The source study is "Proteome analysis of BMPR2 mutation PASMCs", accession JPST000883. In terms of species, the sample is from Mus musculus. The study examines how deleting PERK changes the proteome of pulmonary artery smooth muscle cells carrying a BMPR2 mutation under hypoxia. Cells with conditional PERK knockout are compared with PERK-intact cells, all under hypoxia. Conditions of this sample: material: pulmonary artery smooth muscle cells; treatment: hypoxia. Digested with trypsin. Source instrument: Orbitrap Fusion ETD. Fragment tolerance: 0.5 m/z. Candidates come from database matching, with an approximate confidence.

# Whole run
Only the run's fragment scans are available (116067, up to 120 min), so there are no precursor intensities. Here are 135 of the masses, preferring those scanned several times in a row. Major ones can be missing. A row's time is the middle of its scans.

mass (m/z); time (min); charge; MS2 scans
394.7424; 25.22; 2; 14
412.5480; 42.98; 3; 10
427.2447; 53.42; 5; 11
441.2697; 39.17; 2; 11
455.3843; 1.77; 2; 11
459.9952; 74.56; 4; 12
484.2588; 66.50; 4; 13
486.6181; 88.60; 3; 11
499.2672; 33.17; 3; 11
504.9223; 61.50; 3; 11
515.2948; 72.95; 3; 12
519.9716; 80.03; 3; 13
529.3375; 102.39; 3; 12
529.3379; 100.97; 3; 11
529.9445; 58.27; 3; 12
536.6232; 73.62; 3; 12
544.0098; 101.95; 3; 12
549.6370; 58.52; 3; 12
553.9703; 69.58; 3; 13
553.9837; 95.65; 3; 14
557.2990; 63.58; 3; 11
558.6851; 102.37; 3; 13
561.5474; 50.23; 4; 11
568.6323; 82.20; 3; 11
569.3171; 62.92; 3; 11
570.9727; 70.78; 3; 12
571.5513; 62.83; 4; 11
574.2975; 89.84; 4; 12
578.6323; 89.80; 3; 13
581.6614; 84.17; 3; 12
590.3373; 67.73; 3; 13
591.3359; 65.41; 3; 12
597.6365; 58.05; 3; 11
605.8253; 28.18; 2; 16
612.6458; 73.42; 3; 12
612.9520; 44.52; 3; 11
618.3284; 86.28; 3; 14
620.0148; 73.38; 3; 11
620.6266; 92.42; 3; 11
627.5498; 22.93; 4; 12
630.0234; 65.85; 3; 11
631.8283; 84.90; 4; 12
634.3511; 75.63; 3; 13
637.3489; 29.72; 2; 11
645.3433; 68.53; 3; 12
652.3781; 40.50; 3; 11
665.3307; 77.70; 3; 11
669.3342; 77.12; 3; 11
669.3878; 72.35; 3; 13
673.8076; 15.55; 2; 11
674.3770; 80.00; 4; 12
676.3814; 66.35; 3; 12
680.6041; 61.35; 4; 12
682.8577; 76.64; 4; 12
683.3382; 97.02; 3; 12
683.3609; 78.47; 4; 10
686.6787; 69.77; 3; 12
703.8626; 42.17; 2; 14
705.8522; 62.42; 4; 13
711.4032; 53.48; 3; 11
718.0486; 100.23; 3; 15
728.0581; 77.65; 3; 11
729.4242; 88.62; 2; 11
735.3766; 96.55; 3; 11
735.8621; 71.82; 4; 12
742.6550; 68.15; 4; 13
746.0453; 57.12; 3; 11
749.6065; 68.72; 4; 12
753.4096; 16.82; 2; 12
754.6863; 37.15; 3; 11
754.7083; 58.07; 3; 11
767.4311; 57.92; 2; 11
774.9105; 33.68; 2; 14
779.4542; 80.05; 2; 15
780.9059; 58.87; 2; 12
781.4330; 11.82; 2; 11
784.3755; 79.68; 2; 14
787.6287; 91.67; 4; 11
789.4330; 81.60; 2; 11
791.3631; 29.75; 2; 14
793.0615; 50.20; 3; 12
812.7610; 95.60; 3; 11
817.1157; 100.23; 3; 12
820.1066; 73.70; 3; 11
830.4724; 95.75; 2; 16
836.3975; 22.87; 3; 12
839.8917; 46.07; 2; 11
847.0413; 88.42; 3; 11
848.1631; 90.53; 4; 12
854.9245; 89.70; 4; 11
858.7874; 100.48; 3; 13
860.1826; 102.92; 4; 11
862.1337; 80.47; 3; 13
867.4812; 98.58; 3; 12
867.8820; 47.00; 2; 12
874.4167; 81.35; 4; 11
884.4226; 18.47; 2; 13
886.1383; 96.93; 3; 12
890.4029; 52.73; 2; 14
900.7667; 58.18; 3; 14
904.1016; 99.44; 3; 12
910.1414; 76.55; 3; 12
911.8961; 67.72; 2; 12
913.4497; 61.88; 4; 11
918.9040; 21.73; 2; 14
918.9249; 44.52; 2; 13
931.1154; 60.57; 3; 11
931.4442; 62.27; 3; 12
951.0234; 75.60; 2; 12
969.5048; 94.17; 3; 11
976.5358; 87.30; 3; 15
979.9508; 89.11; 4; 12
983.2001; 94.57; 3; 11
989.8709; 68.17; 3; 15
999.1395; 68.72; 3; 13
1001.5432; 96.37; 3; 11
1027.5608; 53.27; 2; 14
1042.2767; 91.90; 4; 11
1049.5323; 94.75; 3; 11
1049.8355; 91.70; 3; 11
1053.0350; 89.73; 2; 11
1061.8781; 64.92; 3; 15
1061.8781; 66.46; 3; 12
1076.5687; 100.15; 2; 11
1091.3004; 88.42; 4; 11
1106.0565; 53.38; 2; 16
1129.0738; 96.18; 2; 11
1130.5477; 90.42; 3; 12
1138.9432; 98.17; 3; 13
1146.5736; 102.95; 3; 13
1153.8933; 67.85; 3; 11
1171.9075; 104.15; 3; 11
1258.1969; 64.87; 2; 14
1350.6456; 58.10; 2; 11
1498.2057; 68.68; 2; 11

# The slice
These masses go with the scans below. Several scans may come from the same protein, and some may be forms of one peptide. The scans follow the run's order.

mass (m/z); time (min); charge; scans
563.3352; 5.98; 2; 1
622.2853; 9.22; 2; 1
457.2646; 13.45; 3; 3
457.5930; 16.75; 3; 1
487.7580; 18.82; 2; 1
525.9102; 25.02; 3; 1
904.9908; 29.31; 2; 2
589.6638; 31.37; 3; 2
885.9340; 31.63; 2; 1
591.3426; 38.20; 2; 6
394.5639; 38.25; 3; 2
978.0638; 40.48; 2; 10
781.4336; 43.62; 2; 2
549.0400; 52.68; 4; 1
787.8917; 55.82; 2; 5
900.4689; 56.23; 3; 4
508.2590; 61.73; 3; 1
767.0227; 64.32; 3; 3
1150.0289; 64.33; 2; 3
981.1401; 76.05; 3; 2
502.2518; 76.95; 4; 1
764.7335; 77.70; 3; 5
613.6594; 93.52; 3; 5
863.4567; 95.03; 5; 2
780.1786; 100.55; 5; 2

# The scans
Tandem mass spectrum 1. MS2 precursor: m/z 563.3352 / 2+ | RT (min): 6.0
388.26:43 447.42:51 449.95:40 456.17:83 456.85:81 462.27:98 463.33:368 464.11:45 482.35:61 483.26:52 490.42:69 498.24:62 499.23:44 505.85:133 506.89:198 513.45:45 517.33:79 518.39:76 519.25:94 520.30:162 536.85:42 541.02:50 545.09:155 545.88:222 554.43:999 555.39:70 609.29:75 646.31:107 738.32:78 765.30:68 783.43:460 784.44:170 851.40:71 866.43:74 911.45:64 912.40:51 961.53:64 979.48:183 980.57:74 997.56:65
Fragment ions: 388.26 is y3, 517.33 is y4, 646.31 is y5, 783.43 is y6, 911.45 is y7, 456.17 is y7^2, 506.89 is y8^2, 609.29 is b5, 738.32 is b6, 866.43 is b7, 979.48 is b8, 765.30 is y6-H2O, 462.27 is b4-H2O, 961.53 is b8-H2O, 554.43 is precursor-H2O^2, 784.44 is y6 iso1, 980.57 is b8 iso1
Assignment: LTKHEEKLK
Est. probability: 99%
Other contenders: -
Protein: Large ribosomal subunit protein uL29 (Rpl35, Q6ZWV7)

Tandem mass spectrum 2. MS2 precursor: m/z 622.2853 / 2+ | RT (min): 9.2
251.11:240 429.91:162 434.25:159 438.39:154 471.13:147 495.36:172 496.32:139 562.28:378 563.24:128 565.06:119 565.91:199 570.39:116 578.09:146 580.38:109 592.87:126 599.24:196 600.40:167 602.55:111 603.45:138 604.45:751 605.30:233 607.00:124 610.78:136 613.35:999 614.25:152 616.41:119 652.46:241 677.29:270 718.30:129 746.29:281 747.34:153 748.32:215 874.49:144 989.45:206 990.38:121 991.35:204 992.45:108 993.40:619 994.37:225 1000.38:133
Fragment ions: 993.40 is y9, 565.91 is y10^2, 251.11 is b2, 1000.38 is b9, 613.35 is precursor-H2O^2, 994.37 is y9 iso1
Assignment: LHSGEMESEPK
Est. probability: 90%
Other contenders: -
Protein: Vascular cell adhesion protein 1 (Vcam1, P29533)

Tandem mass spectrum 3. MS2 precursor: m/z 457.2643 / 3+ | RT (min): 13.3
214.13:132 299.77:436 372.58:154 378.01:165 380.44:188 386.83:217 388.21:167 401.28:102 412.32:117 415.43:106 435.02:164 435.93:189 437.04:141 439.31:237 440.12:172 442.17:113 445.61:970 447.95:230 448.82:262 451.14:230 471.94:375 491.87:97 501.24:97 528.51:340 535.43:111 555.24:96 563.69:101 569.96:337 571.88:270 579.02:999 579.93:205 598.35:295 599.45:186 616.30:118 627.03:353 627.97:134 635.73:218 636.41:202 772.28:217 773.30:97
Fragment ions: 501.24 is y5, 471.94 is y10^2, 528.51 is y11^2, 299.77 is b6^2 or y6^2, 386.83 is y8^2 or b8^2, 598.35 is y6 or b6, 772.28 is y8 or b8
Assignment: RTGLGLSSPTGPVK
Est. probability: 90%
Other contenders: -
Protein: SURP and G-patch domain-containing protein 1 (Sugp1, Q8CH02)

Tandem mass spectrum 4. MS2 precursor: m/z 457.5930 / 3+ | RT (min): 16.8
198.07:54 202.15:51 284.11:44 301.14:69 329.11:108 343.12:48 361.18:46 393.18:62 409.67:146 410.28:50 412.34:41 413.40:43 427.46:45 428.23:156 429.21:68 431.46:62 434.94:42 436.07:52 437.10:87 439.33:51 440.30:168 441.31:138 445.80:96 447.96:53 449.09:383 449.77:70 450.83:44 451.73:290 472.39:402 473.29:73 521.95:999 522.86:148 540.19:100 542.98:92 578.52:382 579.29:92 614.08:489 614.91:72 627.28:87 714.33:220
Fragment ions: 437.10 is y8^2, 472.39 is y9^2, 521.95 is y10^2, 578.52 is y11^2, 614.08 is y12^2, 409.67 is y12^3, 329.11 is b4, 428.23 is b5, 198.07 is b3-H2O, 410.28 is b5-H2O, 451.73 is precursor-H2O^3
Assignment: GSALVAPASDKVQK
Est. probability: 90%
Other contenders: -
Protein: Vitamin K-dependent gamma-carboxylase (Ggcx, Q9QYC7)

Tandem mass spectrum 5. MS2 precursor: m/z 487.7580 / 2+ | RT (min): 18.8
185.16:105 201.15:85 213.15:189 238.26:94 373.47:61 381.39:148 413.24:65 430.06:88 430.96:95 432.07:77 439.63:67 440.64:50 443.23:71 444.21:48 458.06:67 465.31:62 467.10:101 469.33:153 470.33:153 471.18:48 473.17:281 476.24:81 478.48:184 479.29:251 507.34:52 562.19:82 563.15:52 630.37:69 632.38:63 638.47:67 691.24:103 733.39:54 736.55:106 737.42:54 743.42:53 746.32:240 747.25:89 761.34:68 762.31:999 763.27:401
Fragment ions: 562.19 is y5, 691.24 is y6, 762.31 is y7, 213.15 is b2, 413.24 is b4, 630.37 is b6, 185.16 is a2, 763.27 is y7 iso1
Assignment: IVAECNAVR
Est. probability: 99%
Other contenders: -
Protein: Catenin alpha-1 (Ctnna1, P26231) (or a close relative)

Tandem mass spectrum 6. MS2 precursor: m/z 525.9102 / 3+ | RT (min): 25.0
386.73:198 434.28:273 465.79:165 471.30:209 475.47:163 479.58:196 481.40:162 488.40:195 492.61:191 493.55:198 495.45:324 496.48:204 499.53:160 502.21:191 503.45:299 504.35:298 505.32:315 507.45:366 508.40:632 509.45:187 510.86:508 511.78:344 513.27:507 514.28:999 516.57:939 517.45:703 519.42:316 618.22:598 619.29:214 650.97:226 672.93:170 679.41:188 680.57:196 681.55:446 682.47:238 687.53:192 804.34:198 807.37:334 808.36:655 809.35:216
Fragment ions: 618.22 is y5, 804.34 is y6, 503.45 is y8^2, 386.73 is b7^2, 508.40 is b9^2, 619.29 is y5 iso1
Assignment: NTQINNSWGQEER
Est. probability: 90%
Other contenders: -
Protein: Galectin-9 (Lgals9, O08573)

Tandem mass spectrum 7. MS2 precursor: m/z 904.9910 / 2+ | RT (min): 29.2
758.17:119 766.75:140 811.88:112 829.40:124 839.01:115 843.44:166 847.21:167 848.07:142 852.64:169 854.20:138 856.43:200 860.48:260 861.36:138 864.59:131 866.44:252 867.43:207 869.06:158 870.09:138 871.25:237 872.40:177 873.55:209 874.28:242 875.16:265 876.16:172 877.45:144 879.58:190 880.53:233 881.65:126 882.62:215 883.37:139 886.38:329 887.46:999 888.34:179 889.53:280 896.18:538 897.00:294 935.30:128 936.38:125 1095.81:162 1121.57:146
Fragment ions: 856.43 is y9, 866.44 is b10, 1121.57 is b13, 896.18 is precursor-H2O^2
Assignment: RPAGGSLGAVSPALSGGQAR
Est. probability: 60%
Other contenders: -
Protein: Ras-related protein Rab-12 (Rab12, P35283), if the peptide is right

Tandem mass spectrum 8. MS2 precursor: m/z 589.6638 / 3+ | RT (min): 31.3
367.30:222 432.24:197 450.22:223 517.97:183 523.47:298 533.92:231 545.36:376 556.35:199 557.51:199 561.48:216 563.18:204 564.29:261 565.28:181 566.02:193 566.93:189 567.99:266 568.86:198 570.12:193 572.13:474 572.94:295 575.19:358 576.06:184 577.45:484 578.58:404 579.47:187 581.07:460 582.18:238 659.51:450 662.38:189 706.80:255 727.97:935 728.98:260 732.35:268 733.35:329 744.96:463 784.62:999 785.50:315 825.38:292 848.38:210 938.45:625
Fragment ions: 432.24 is y3, 733.35 is y6, 367.30 is y6^2, 659.51 is y11^2, 727.97 is y12^2, 784.62 is y13^2, 523.47 is y13^3, 450.22 is b4, 563.18 is b5, 517.97 is b9^2, 561.48 is b10^2, 732.35 is b13^2, 545.36 is y4 or y9^2, 848.38 is y7 or y14^2
Assignment: AKLHIDQIDSTLKER
Est. probability: 99%
Other contenders: -
Protein: Vascular cell adhesion protein 1 (Vcam1, P29533)

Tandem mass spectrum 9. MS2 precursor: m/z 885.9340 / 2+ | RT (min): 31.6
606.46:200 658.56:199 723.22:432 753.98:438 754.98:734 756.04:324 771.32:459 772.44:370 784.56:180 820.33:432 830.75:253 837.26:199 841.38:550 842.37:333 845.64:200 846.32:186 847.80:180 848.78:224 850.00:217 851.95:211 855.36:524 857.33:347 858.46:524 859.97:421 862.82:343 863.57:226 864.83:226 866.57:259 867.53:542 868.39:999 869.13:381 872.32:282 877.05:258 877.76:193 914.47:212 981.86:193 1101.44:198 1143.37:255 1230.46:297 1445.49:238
Fragment ions: 1101.44 is y9, 1230.46 is y10, 784.56 is b7, 841.38 is b8, 877.05 is precursor-H2O^2, 877.76 is precursor-NH3^2, 842.37 is b8 iso1
Assignment: NLGQKENGNYIMYAR
Est. probability: 90%
Other contenders: -
Protein: Disintegrin and metalloproteinase domain-containing protein 10 (Adam10, O35598)

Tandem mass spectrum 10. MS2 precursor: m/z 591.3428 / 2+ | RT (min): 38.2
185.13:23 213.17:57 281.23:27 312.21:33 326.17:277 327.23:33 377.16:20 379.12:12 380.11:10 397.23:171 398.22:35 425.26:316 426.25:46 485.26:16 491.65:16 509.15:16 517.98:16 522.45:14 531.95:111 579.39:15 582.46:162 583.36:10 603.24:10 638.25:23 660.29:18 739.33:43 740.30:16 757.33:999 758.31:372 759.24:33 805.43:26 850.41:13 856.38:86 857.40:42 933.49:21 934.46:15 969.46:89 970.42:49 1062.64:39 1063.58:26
Fragment ions: 377.16 is y3, 757.33 is y7, 856.38 is y8, 969.46 is y9, 213.17 is b2, 326.17 is b3, 425.26 is b4, 579.39 is b6, 805.43 is b8, 933.49 is b9, 1062.64 is b10, 531.95 is b10^2, 739.33 is y7-H2O, 185.13 is a2, 397.23 is a4, 582.46 is precursor-H2O^2, 426.25 is b4 iso1, 758.31 is y7 iso1, 857.40 is y8 iso1, 934.46 is b9 iso1, 970.42 is y9 iso1, 1063.58 is b10 iso1
Assignment: VLLVPGPEKET
Est. probability: 99%
Other contenders: -
Protein: Synaptic vesicle membrane protein VAT-1 homolog (Vat1, Q62465)

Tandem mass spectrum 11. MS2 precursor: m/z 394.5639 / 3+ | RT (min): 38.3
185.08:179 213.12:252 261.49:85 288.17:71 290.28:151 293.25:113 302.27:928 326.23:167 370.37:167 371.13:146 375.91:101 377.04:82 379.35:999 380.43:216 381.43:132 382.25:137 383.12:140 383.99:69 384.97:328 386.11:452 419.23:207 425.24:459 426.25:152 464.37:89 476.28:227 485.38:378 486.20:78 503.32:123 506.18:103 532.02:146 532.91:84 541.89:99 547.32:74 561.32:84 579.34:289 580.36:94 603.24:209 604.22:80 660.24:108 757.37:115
Same neutral mass as scan 10, at another charge and at about the same time. The peaks in common include scan 10's b2, b3, b4, b6, b10^2 and y7.
Fragment ions: 506.18 is y4, 603.24 is y5, 302.27 is y5^2, 660.24 is y6, 757.37 is y7, 379.35 is y7^2, 485.38 is y9^2, 541.89 is y10^2, 213.12 is b2, 326.23 is b3, 425.24 is b4, 579.34 is b6, 290.28 is b6^2, 532.02 is b10^2, 293.25 is y5-H2O^2, 561.32 is b6-H2O, 185.08 is a2, 426.25 is b4 iso1, 580.36 is b6 iso1, 604.22 is y5 iso1
Assignment: VLLVPGPEKET
Est. probability: 99%
Other contenders: -
Protein: Synaptic vesicle membrane protein VAT-1 homolog (Vat1, Q62465)

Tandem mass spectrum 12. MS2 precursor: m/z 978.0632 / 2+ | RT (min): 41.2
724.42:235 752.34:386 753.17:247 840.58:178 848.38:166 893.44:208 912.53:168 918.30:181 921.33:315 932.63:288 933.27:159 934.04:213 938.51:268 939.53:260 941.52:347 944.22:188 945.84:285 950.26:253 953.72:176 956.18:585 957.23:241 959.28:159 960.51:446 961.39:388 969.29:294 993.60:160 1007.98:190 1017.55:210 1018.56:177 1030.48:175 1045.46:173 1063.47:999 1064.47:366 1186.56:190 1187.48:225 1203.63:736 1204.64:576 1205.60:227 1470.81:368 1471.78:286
Fragment ions: 938.51 is y9, 1203.63 is y12, 1470.81 is y15, 921.33 is y18^2, 752.34 is b7, 1017.55 is b10, 724.42 is a7, 969.29 is precursor-H2O^2, 1204.64 is y12 iso1, 1471.78 is y15 iso1
Assignment: LQSRPAVPPAPGPGQLTLR
Est. probability: 60%
Other contenders: -
Protein: Synaptic vesicle membrane protein VAT-1 homolog (Vat1, Q62465), if the peptide is right

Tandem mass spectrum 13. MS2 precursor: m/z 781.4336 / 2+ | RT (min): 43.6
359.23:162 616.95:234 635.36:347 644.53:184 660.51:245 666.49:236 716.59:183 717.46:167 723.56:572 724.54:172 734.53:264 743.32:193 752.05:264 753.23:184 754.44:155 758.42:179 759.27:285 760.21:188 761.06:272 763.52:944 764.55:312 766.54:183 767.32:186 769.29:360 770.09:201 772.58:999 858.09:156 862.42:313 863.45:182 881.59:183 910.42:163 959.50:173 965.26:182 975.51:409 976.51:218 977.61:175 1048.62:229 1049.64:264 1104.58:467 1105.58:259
Fragment ions: 359.23 is y3, 635.36 is y5, 734.53 is y6, 862.42 is y7, 975.51 is y8, 1104.58 is y9, 616.95 is y10^2, 666.49 is y11^2, 910.42 is b8-NH3, 772.58 is precursor-H2O^2, 863.45 is y7 iso1, 976.51 is y8 iso1, 1105.58 is y9 iso1
Assignment: ETVKELQVYISPR
Est. probability: 99%
Other contenders: -
Protein: Vascular cell adhesion protein 1 (Vcam1, P29533)

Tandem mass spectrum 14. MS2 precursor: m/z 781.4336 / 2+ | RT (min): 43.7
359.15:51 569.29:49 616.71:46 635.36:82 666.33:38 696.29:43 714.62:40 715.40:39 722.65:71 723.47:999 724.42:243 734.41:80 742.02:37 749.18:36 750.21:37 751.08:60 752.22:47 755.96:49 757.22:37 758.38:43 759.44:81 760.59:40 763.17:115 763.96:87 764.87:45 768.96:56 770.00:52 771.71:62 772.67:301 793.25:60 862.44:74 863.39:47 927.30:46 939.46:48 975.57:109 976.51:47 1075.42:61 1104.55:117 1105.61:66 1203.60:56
The same precursor as scan 13 and at about the same time. Shared peaks include that scan's y3, y5, y6, y7, y8, y9 and y11^2.
Fragment ions: 359.15 is y3, 635.36 is y5, 734.41 is y6, 862.44 is y7, 975.57 is y8, 1104.55 is y9, 666.33 is y11^2, 1203.60 is b10, 569.29 is b5-H2O, 772.67 is precursor-H2O^2, 863.39 is y7 iso1, 976.51 is y8 iso1, 1105.61 is y9 iso1
Assignment: ETVKELQVYISPR
Est. probability: 99%
Other contenders: -
Protein: Vascular cell adhesion protein 1 (Vcam1, P29533)

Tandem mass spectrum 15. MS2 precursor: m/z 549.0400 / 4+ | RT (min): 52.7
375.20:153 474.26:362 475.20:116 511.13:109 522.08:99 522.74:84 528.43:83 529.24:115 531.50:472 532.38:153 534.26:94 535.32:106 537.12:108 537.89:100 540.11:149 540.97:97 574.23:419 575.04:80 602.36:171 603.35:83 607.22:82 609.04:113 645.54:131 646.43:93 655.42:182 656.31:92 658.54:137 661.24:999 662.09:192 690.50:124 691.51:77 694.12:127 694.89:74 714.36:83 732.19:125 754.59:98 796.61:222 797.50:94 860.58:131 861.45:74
Fragment ions: 375.20 is y3, 474.26 is y4, 690.50 is y6, 860.58 is b16^2, 475.20 is y4 iso1
Assignment: ITADGNLKVC[Carbamidomethyl]LFGNSEVSLR
Est. probability: 99%
Other contenders: -
Protein: Molybdenum cofactor biosynthesis protein 1 (Mocs1, Q5RKZ7)

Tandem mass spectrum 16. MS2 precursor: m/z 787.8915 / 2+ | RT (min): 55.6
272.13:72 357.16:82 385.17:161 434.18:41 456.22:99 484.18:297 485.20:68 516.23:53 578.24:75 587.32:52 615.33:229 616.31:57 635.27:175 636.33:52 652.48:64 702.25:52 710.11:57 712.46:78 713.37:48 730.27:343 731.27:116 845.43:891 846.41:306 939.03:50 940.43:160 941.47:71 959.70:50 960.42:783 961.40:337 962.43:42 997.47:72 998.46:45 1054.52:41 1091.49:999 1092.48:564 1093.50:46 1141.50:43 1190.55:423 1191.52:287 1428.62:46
Fragment ions: 434.18 is y4, 578.24 is y6, 635.27 is y7, 845.43 is y9, 960.42 is y10, 1091.49 is y11, 1190.55 is y12, 652.48 is y13^2, 272.13 is b3, 385.17 is b4, 484.18 is b5, 615.33 is b6, 730.27 is b7, 940.43 is b9, 997.47 is b10, 1054.52 is b11, 1141.50 is b12, 1428.62 is b15, 357.16 is a4, 456.22 is a5, 587.32 is a6, 702.25 is a7, 485.20 is b5 iso1, 616.31 is b6 iso1, 636.33 is y7 iso1, 731.27 is b7 iso1, 846.41 is y9 iso1, 941.47 is b9 iso1, 961.40 is y10 iso1, 998.46 is b10 iso1, 1092.48 is y11 iso1, 1191.52 is y12 iso1
Assignment: GVDIVMDPLGGSDTAK
Est. probability: 99%
Other contenders: -
Protein: Synaptic vesicle membrane protein VAT-1 homolog (Vat1, Q62465)

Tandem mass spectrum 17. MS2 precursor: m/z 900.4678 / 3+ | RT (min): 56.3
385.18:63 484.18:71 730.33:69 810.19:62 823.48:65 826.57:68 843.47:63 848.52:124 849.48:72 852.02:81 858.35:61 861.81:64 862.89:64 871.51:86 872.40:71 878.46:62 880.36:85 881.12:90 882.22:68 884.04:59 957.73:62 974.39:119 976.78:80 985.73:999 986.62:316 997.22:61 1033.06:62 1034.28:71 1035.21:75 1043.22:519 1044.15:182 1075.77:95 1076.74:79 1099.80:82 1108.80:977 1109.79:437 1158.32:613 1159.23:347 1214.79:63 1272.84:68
Against scan 16, the neutral mass is about 1124.61 Da heavier. Recurring here: scan 16's b4, b5 and b7. Moved by the same mass, divided by the ion's charge: scan 16's y13^2 to 1214.79 (y23^2 here).
Fragment ions: 823.48 is y15^2, 985.73 is y19^2, 1043.22 is y20^2, 1108.80 is y21^2, 1158.32 is y22^2, 1214.79 is y23^2, 848.52 is y24^3, 385.18 is b4, 484.18 is b5, 730.33 is b7, 957.73 is b19^2, 871.51 is y17-H2O^2, 1099.80 is y21-H2O^2, 852.02 is y16^2 or b25^3
Assignment: GVDIVMDPLGGSDTAKGYHLLKPMGK
Est. probability: 90%
Other contenders: -
Protein: Synaptic vesicle membrane protein VAT-1 homolog (Vat1, Q62465)

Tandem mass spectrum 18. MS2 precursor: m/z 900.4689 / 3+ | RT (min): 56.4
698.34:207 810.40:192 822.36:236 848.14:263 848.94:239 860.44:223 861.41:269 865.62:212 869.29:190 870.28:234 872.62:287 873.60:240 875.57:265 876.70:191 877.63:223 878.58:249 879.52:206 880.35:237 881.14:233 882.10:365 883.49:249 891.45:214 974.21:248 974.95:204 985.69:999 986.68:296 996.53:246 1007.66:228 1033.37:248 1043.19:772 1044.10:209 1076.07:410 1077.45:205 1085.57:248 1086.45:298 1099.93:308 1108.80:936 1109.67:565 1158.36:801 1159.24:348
Same precursor as scan 17 and at about the same time. Recurring here: that scan's y19^2, y20^2, y21^2 and y22^2.
Fragment ions: 1086.45 is y9, 985.69 is y19^2, 1043.19 is y20^2, 1108.80 is y21^2, 1158.36 is y22^2
Assignment: GVDIVMDPLGGSDTAKGYHLLKPMGK
Est. probability: 60%
Other contenders: -
Protein: Synaptic vesicle membrane protein VAT-1 homolog (Vat1, Q62465), if the peptide is right

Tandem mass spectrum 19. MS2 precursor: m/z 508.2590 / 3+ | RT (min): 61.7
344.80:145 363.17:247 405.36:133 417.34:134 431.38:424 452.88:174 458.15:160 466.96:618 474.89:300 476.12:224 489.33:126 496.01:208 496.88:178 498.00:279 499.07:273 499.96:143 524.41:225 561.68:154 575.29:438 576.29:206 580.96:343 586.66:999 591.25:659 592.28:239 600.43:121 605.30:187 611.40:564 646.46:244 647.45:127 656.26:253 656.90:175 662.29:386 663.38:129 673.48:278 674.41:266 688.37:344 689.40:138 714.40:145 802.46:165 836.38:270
Fragment ions: 363.17 is y3, 591.25 is y5, 662.29 is y6, 405.36 is y7^2, 600.43 is b6, 714.40 is b7, 431.38 is b8^2, 466.96 is b9^2, 524.41 is b10^2, 580.96 is b11^2, 646.46 is b12^2, 592.28 is y5 iso1, 663.38 is y6 iso1
Assignment: VRACGLNFADLMGR
Est. probability: 99%
Other contenders: -
Protein: Synaptic vesicle membrane protein VAT-1 homolog (Vat1, Q62465)

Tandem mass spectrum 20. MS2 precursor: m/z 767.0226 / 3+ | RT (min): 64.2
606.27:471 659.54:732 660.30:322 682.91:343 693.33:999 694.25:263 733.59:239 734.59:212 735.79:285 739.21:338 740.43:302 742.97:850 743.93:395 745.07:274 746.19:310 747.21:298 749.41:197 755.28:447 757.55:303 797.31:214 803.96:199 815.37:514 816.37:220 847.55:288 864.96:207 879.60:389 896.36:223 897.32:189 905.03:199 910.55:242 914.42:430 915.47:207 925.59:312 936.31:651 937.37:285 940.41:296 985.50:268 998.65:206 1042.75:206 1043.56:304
Fragment ions: 755.28 is y6, 985.50 is y8, 896.36 is b8-NH3
Assignment: WEVAAERAWTGGTESEMFNK
Est. probability: 65%
Other contenders: -
Protein: DNA polymerase subunit gamma-1 (Polg, P54099), if the peptide is right

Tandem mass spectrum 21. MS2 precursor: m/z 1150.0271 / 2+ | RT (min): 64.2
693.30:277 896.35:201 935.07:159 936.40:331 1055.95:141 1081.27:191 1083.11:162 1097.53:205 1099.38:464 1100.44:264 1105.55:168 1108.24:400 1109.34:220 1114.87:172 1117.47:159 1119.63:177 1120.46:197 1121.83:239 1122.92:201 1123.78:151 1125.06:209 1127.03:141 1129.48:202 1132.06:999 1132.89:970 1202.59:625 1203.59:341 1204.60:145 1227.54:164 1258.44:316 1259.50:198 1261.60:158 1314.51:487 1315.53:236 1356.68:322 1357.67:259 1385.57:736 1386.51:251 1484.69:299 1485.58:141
Fragment ions: 1314.51 is b12, 896.35 is b8-NH3, 1081.27 is b9-H2O or y10-H2O, 1099.38 is y10 or b9, 1315.53 is b12 iso1
Assignment: WEVAAERAWTGGTESEMFNK
Est. probability: 60%
Other contenders: -
Protein: DNA polymerase subunit gamma-1 (Polg, P54099), if the peptide is right

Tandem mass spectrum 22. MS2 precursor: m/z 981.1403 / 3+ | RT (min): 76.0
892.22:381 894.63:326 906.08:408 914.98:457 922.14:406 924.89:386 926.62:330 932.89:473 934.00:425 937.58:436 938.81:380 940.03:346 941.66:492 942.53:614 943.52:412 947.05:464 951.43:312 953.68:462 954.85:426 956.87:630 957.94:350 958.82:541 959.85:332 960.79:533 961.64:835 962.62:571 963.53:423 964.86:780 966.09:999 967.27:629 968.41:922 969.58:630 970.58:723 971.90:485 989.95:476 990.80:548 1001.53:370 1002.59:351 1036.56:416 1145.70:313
Fragment ions: none made
Assignment: unknown

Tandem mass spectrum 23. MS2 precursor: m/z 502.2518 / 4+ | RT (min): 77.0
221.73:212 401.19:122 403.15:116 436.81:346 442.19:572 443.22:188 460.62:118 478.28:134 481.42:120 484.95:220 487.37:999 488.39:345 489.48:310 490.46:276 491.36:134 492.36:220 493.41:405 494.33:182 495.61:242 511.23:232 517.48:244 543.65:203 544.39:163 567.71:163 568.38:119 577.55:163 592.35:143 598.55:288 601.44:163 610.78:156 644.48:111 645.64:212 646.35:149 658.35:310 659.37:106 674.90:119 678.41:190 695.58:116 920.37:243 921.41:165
Fragment ions: 442.19 is y4, 221.73 is y4^2, 401.19 is y7^2, 436.81 is y8^2, 487.37 is y9^2, 543.65 is y10^2, 601.44 is y11^2, 674.90 is y12^2, 511.23 is b5, 658.35 is b6, 920.37 is b8, 517.48 is b9^2, 567.71 is b10^2, 443.22 is y4 iso1, 659.37 is b6 iso1, 921.41 is b8 iso1
Assignment: VNPTVFFDITADDEPLGR
Est. probability: 90%
Other contenders: -
Protein: Peptidyl-prolyl cis-trans isomerase A (Ppia, P17742)

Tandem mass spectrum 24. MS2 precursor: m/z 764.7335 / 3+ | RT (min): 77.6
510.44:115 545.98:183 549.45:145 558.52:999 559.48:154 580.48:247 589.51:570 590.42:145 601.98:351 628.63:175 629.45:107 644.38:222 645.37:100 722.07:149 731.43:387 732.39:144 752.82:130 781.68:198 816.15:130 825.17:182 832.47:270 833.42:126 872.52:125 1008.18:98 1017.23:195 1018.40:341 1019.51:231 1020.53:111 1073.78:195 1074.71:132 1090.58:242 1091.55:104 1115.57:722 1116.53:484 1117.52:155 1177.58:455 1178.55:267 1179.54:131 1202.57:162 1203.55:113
Fragment ions: 644.38 is y5, 731.43 is y6, 832.47 is y7, 1018.40 is y8, 1115.57 is y9, 558.52 is y9^2, 1202.57 is y10, 601.98 is y10^2, 872.52 is b8, 510.44 is b9^2, 1090.58 is b10, 545.98 is b10^2, 1177.58 is b11, 589.51 is b11^2, 781.68 is b14^2, 825.17 is b15^2, 1017.23 is b18^2, 1073.78 is b19^2, 580.48 is b11-H2O^2, 722.07 is b13-H2O^2, 816.15 is b15-H2O^2, 1008.18 is b18-H2O^2, 645.37 is y5 iso1, 732.39 is y6 iso1, 833.42 is y7 iso1, 1091.55 is b10 iso1, 1116.53 is y9 iso1, 1178.55 is b11 iso1, 1203.55 is y10 iso1
Assignment: MSSRPISLFASPWTSPTWLK
Est. probability: 99%
Other contenders: -
Protein: Lysosomal acid glucosylceramidase (Gba1, P17439)

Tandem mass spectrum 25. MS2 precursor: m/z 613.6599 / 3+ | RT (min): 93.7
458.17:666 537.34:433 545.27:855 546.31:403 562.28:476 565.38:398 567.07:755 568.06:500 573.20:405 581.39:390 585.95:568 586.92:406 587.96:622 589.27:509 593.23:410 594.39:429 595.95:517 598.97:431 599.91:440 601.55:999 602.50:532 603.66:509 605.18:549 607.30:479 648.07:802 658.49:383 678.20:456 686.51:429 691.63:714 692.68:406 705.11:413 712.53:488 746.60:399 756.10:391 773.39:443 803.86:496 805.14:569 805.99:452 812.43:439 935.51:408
Fragment ions: 458.17 is y3, 545.27 is y4, 658.49 is y5, 773.39 is y6, 935.51 is b8, 648.07 is b11^2, 691.63 is b12^2, 546.31 is y4 iso1
Assignment: TPWVQPLLMDLSPWR
Est. probability: 99%
Other contenders: -
Protein: Vitamin K-dependent gamma-carboxylase (Ggcx, Q9QYC7)

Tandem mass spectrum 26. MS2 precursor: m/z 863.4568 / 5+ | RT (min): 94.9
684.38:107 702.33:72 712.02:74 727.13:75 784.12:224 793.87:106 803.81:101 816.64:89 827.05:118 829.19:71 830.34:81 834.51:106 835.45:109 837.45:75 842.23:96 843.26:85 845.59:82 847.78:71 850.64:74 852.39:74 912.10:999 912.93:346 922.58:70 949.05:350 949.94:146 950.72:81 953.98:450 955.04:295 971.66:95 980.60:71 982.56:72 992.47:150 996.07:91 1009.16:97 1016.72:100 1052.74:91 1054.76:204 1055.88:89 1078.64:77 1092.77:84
Fragment ions: 816.64 is y7, 912.10 is y24^3
Assignment: ISTSLPVLDLIDAIQPGSINYDLLKTENLDDEEKLNNAK at M+1
Est. probability: 55%
Other contenders: -
Protein: Plastin-2 (Lcp1, Q61233), if the peptide is right

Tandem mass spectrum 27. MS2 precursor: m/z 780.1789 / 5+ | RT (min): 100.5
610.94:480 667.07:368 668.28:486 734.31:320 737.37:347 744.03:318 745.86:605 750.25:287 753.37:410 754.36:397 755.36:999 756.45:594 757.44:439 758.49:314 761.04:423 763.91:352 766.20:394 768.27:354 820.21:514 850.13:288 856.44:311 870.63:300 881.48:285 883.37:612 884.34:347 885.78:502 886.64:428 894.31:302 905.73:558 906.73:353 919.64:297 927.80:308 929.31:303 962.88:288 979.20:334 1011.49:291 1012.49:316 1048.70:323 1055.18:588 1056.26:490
Fragment ions: 668.28 is y6, 755.36 is y7, 883.37 is y8, 1011.49 is y10, 1055.18 is y18^2, 820.21 is b7, 756.45 is y7 iso1, 884.34 is y8 iso1
Assignment: DLDKANYLSQALQAGTVWINC[Carbamidomethyl]YDVFGAQSPFGGYK
Est. probability: 90%
Other contenders: -
Protein: Aldehyde dehydrogenase, mitochondrial (Aldh2, P47738)

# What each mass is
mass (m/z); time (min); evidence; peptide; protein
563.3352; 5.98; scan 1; LTKHEEKLK; Rpl35
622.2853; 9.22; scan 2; LHSGEMESEPK; Vcam1
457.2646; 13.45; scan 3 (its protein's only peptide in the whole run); RTGLGLSSPTGPVK; Sugp1 (rests on one peptide)
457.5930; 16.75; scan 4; GSALVAPASDKVQK; Ggcx
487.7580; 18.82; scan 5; IVAECNAVR; Ctnna1 (or a close relative)
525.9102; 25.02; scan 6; NTQINNSWGQEER; Lgals9
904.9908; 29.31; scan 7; RPAGGSLGAVSPALSGGQAR (uncertain); Rab12, if the peptide is right
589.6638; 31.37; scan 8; AKLHIDQIDSTLKER; Vcam1
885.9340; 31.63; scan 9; NLGQKENGNYIMYAR; Adam10
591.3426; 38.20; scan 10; VLLVPGPEKET; Vat1
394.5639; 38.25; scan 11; VLLVPGPEKET; Vat1
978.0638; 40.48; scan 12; LQSRPAVPPAPGPGQLTLR (uncertain); Vat1, if the peptide is right
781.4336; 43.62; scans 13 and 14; ETVKELQVYISPR; Vcam1
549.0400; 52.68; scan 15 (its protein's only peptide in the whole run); ITADGNLKVC[Carbamidomethyl]LFGNSEVSLR; Mocs1 (rests on one peptide)
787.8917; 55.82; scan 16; GVDIVMDPLGGSDTAK; Vat1
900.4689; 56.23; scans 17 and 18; GVDIVMDPLGGSDTAKGYHLLKPMGK; Vat1
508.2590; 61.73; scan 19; VRACGLNFADLMGR; Vat1
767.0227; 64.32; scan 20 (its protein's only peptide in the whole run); WEVAAERAWTGGTESEMFNK (uncertain); Polg, if the peptide is right (rests on one peptide)
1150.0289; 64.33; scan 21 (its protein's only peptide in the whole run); WEVAAERAWTGGTESEMFNK (uncertain); Polg, if the peptide is right (rests on one peptide)
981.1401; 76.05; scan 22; no label; -
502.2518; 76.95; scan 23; VNPTVFFDITADDEPLGR; Ppia
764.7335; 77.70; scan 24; MSSRPISLFASPWTSPTWLK; Gba1
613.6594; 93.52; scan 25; TPWVQPLLMDLSPWR; Ggcx
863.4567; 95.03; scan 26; ISTSLPVLDLIDAIQPGSINYDLLKTENLDDEEKLNNAK at M+1 (uncertain); Lcp1, if the peptide is right
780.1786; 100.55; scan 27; DLDKANYLSQALQAGTVWINC[Carbamidomethyl]YDVFGAQSPFGGYK; Aldh2

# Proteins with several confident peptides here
- Scans 2, 8, 13 and 14: 3 peptides of Vascular cell adhesion protein 1 (Vcam1, P29533). These scans cover residues 197-224 and 487-497 of its 739 residues.
- Scans 4 and 25: 2 peptides of Vitamin K-dependent gamma-carboxylase (Ggcx, Q9QYC7). These scans cover residues 6-19 and 499-513 of its 757 residues.
- Scans 10, 11, 16, 17 and 19: 4 peptides of Synaptic vesicle membrane protein VAT-1 homolog (Vat1, Q62465). These scans cover residues 96-109, 269-294 and 396-406 of its 406 residues. Scans 12 and 18 may belong here too.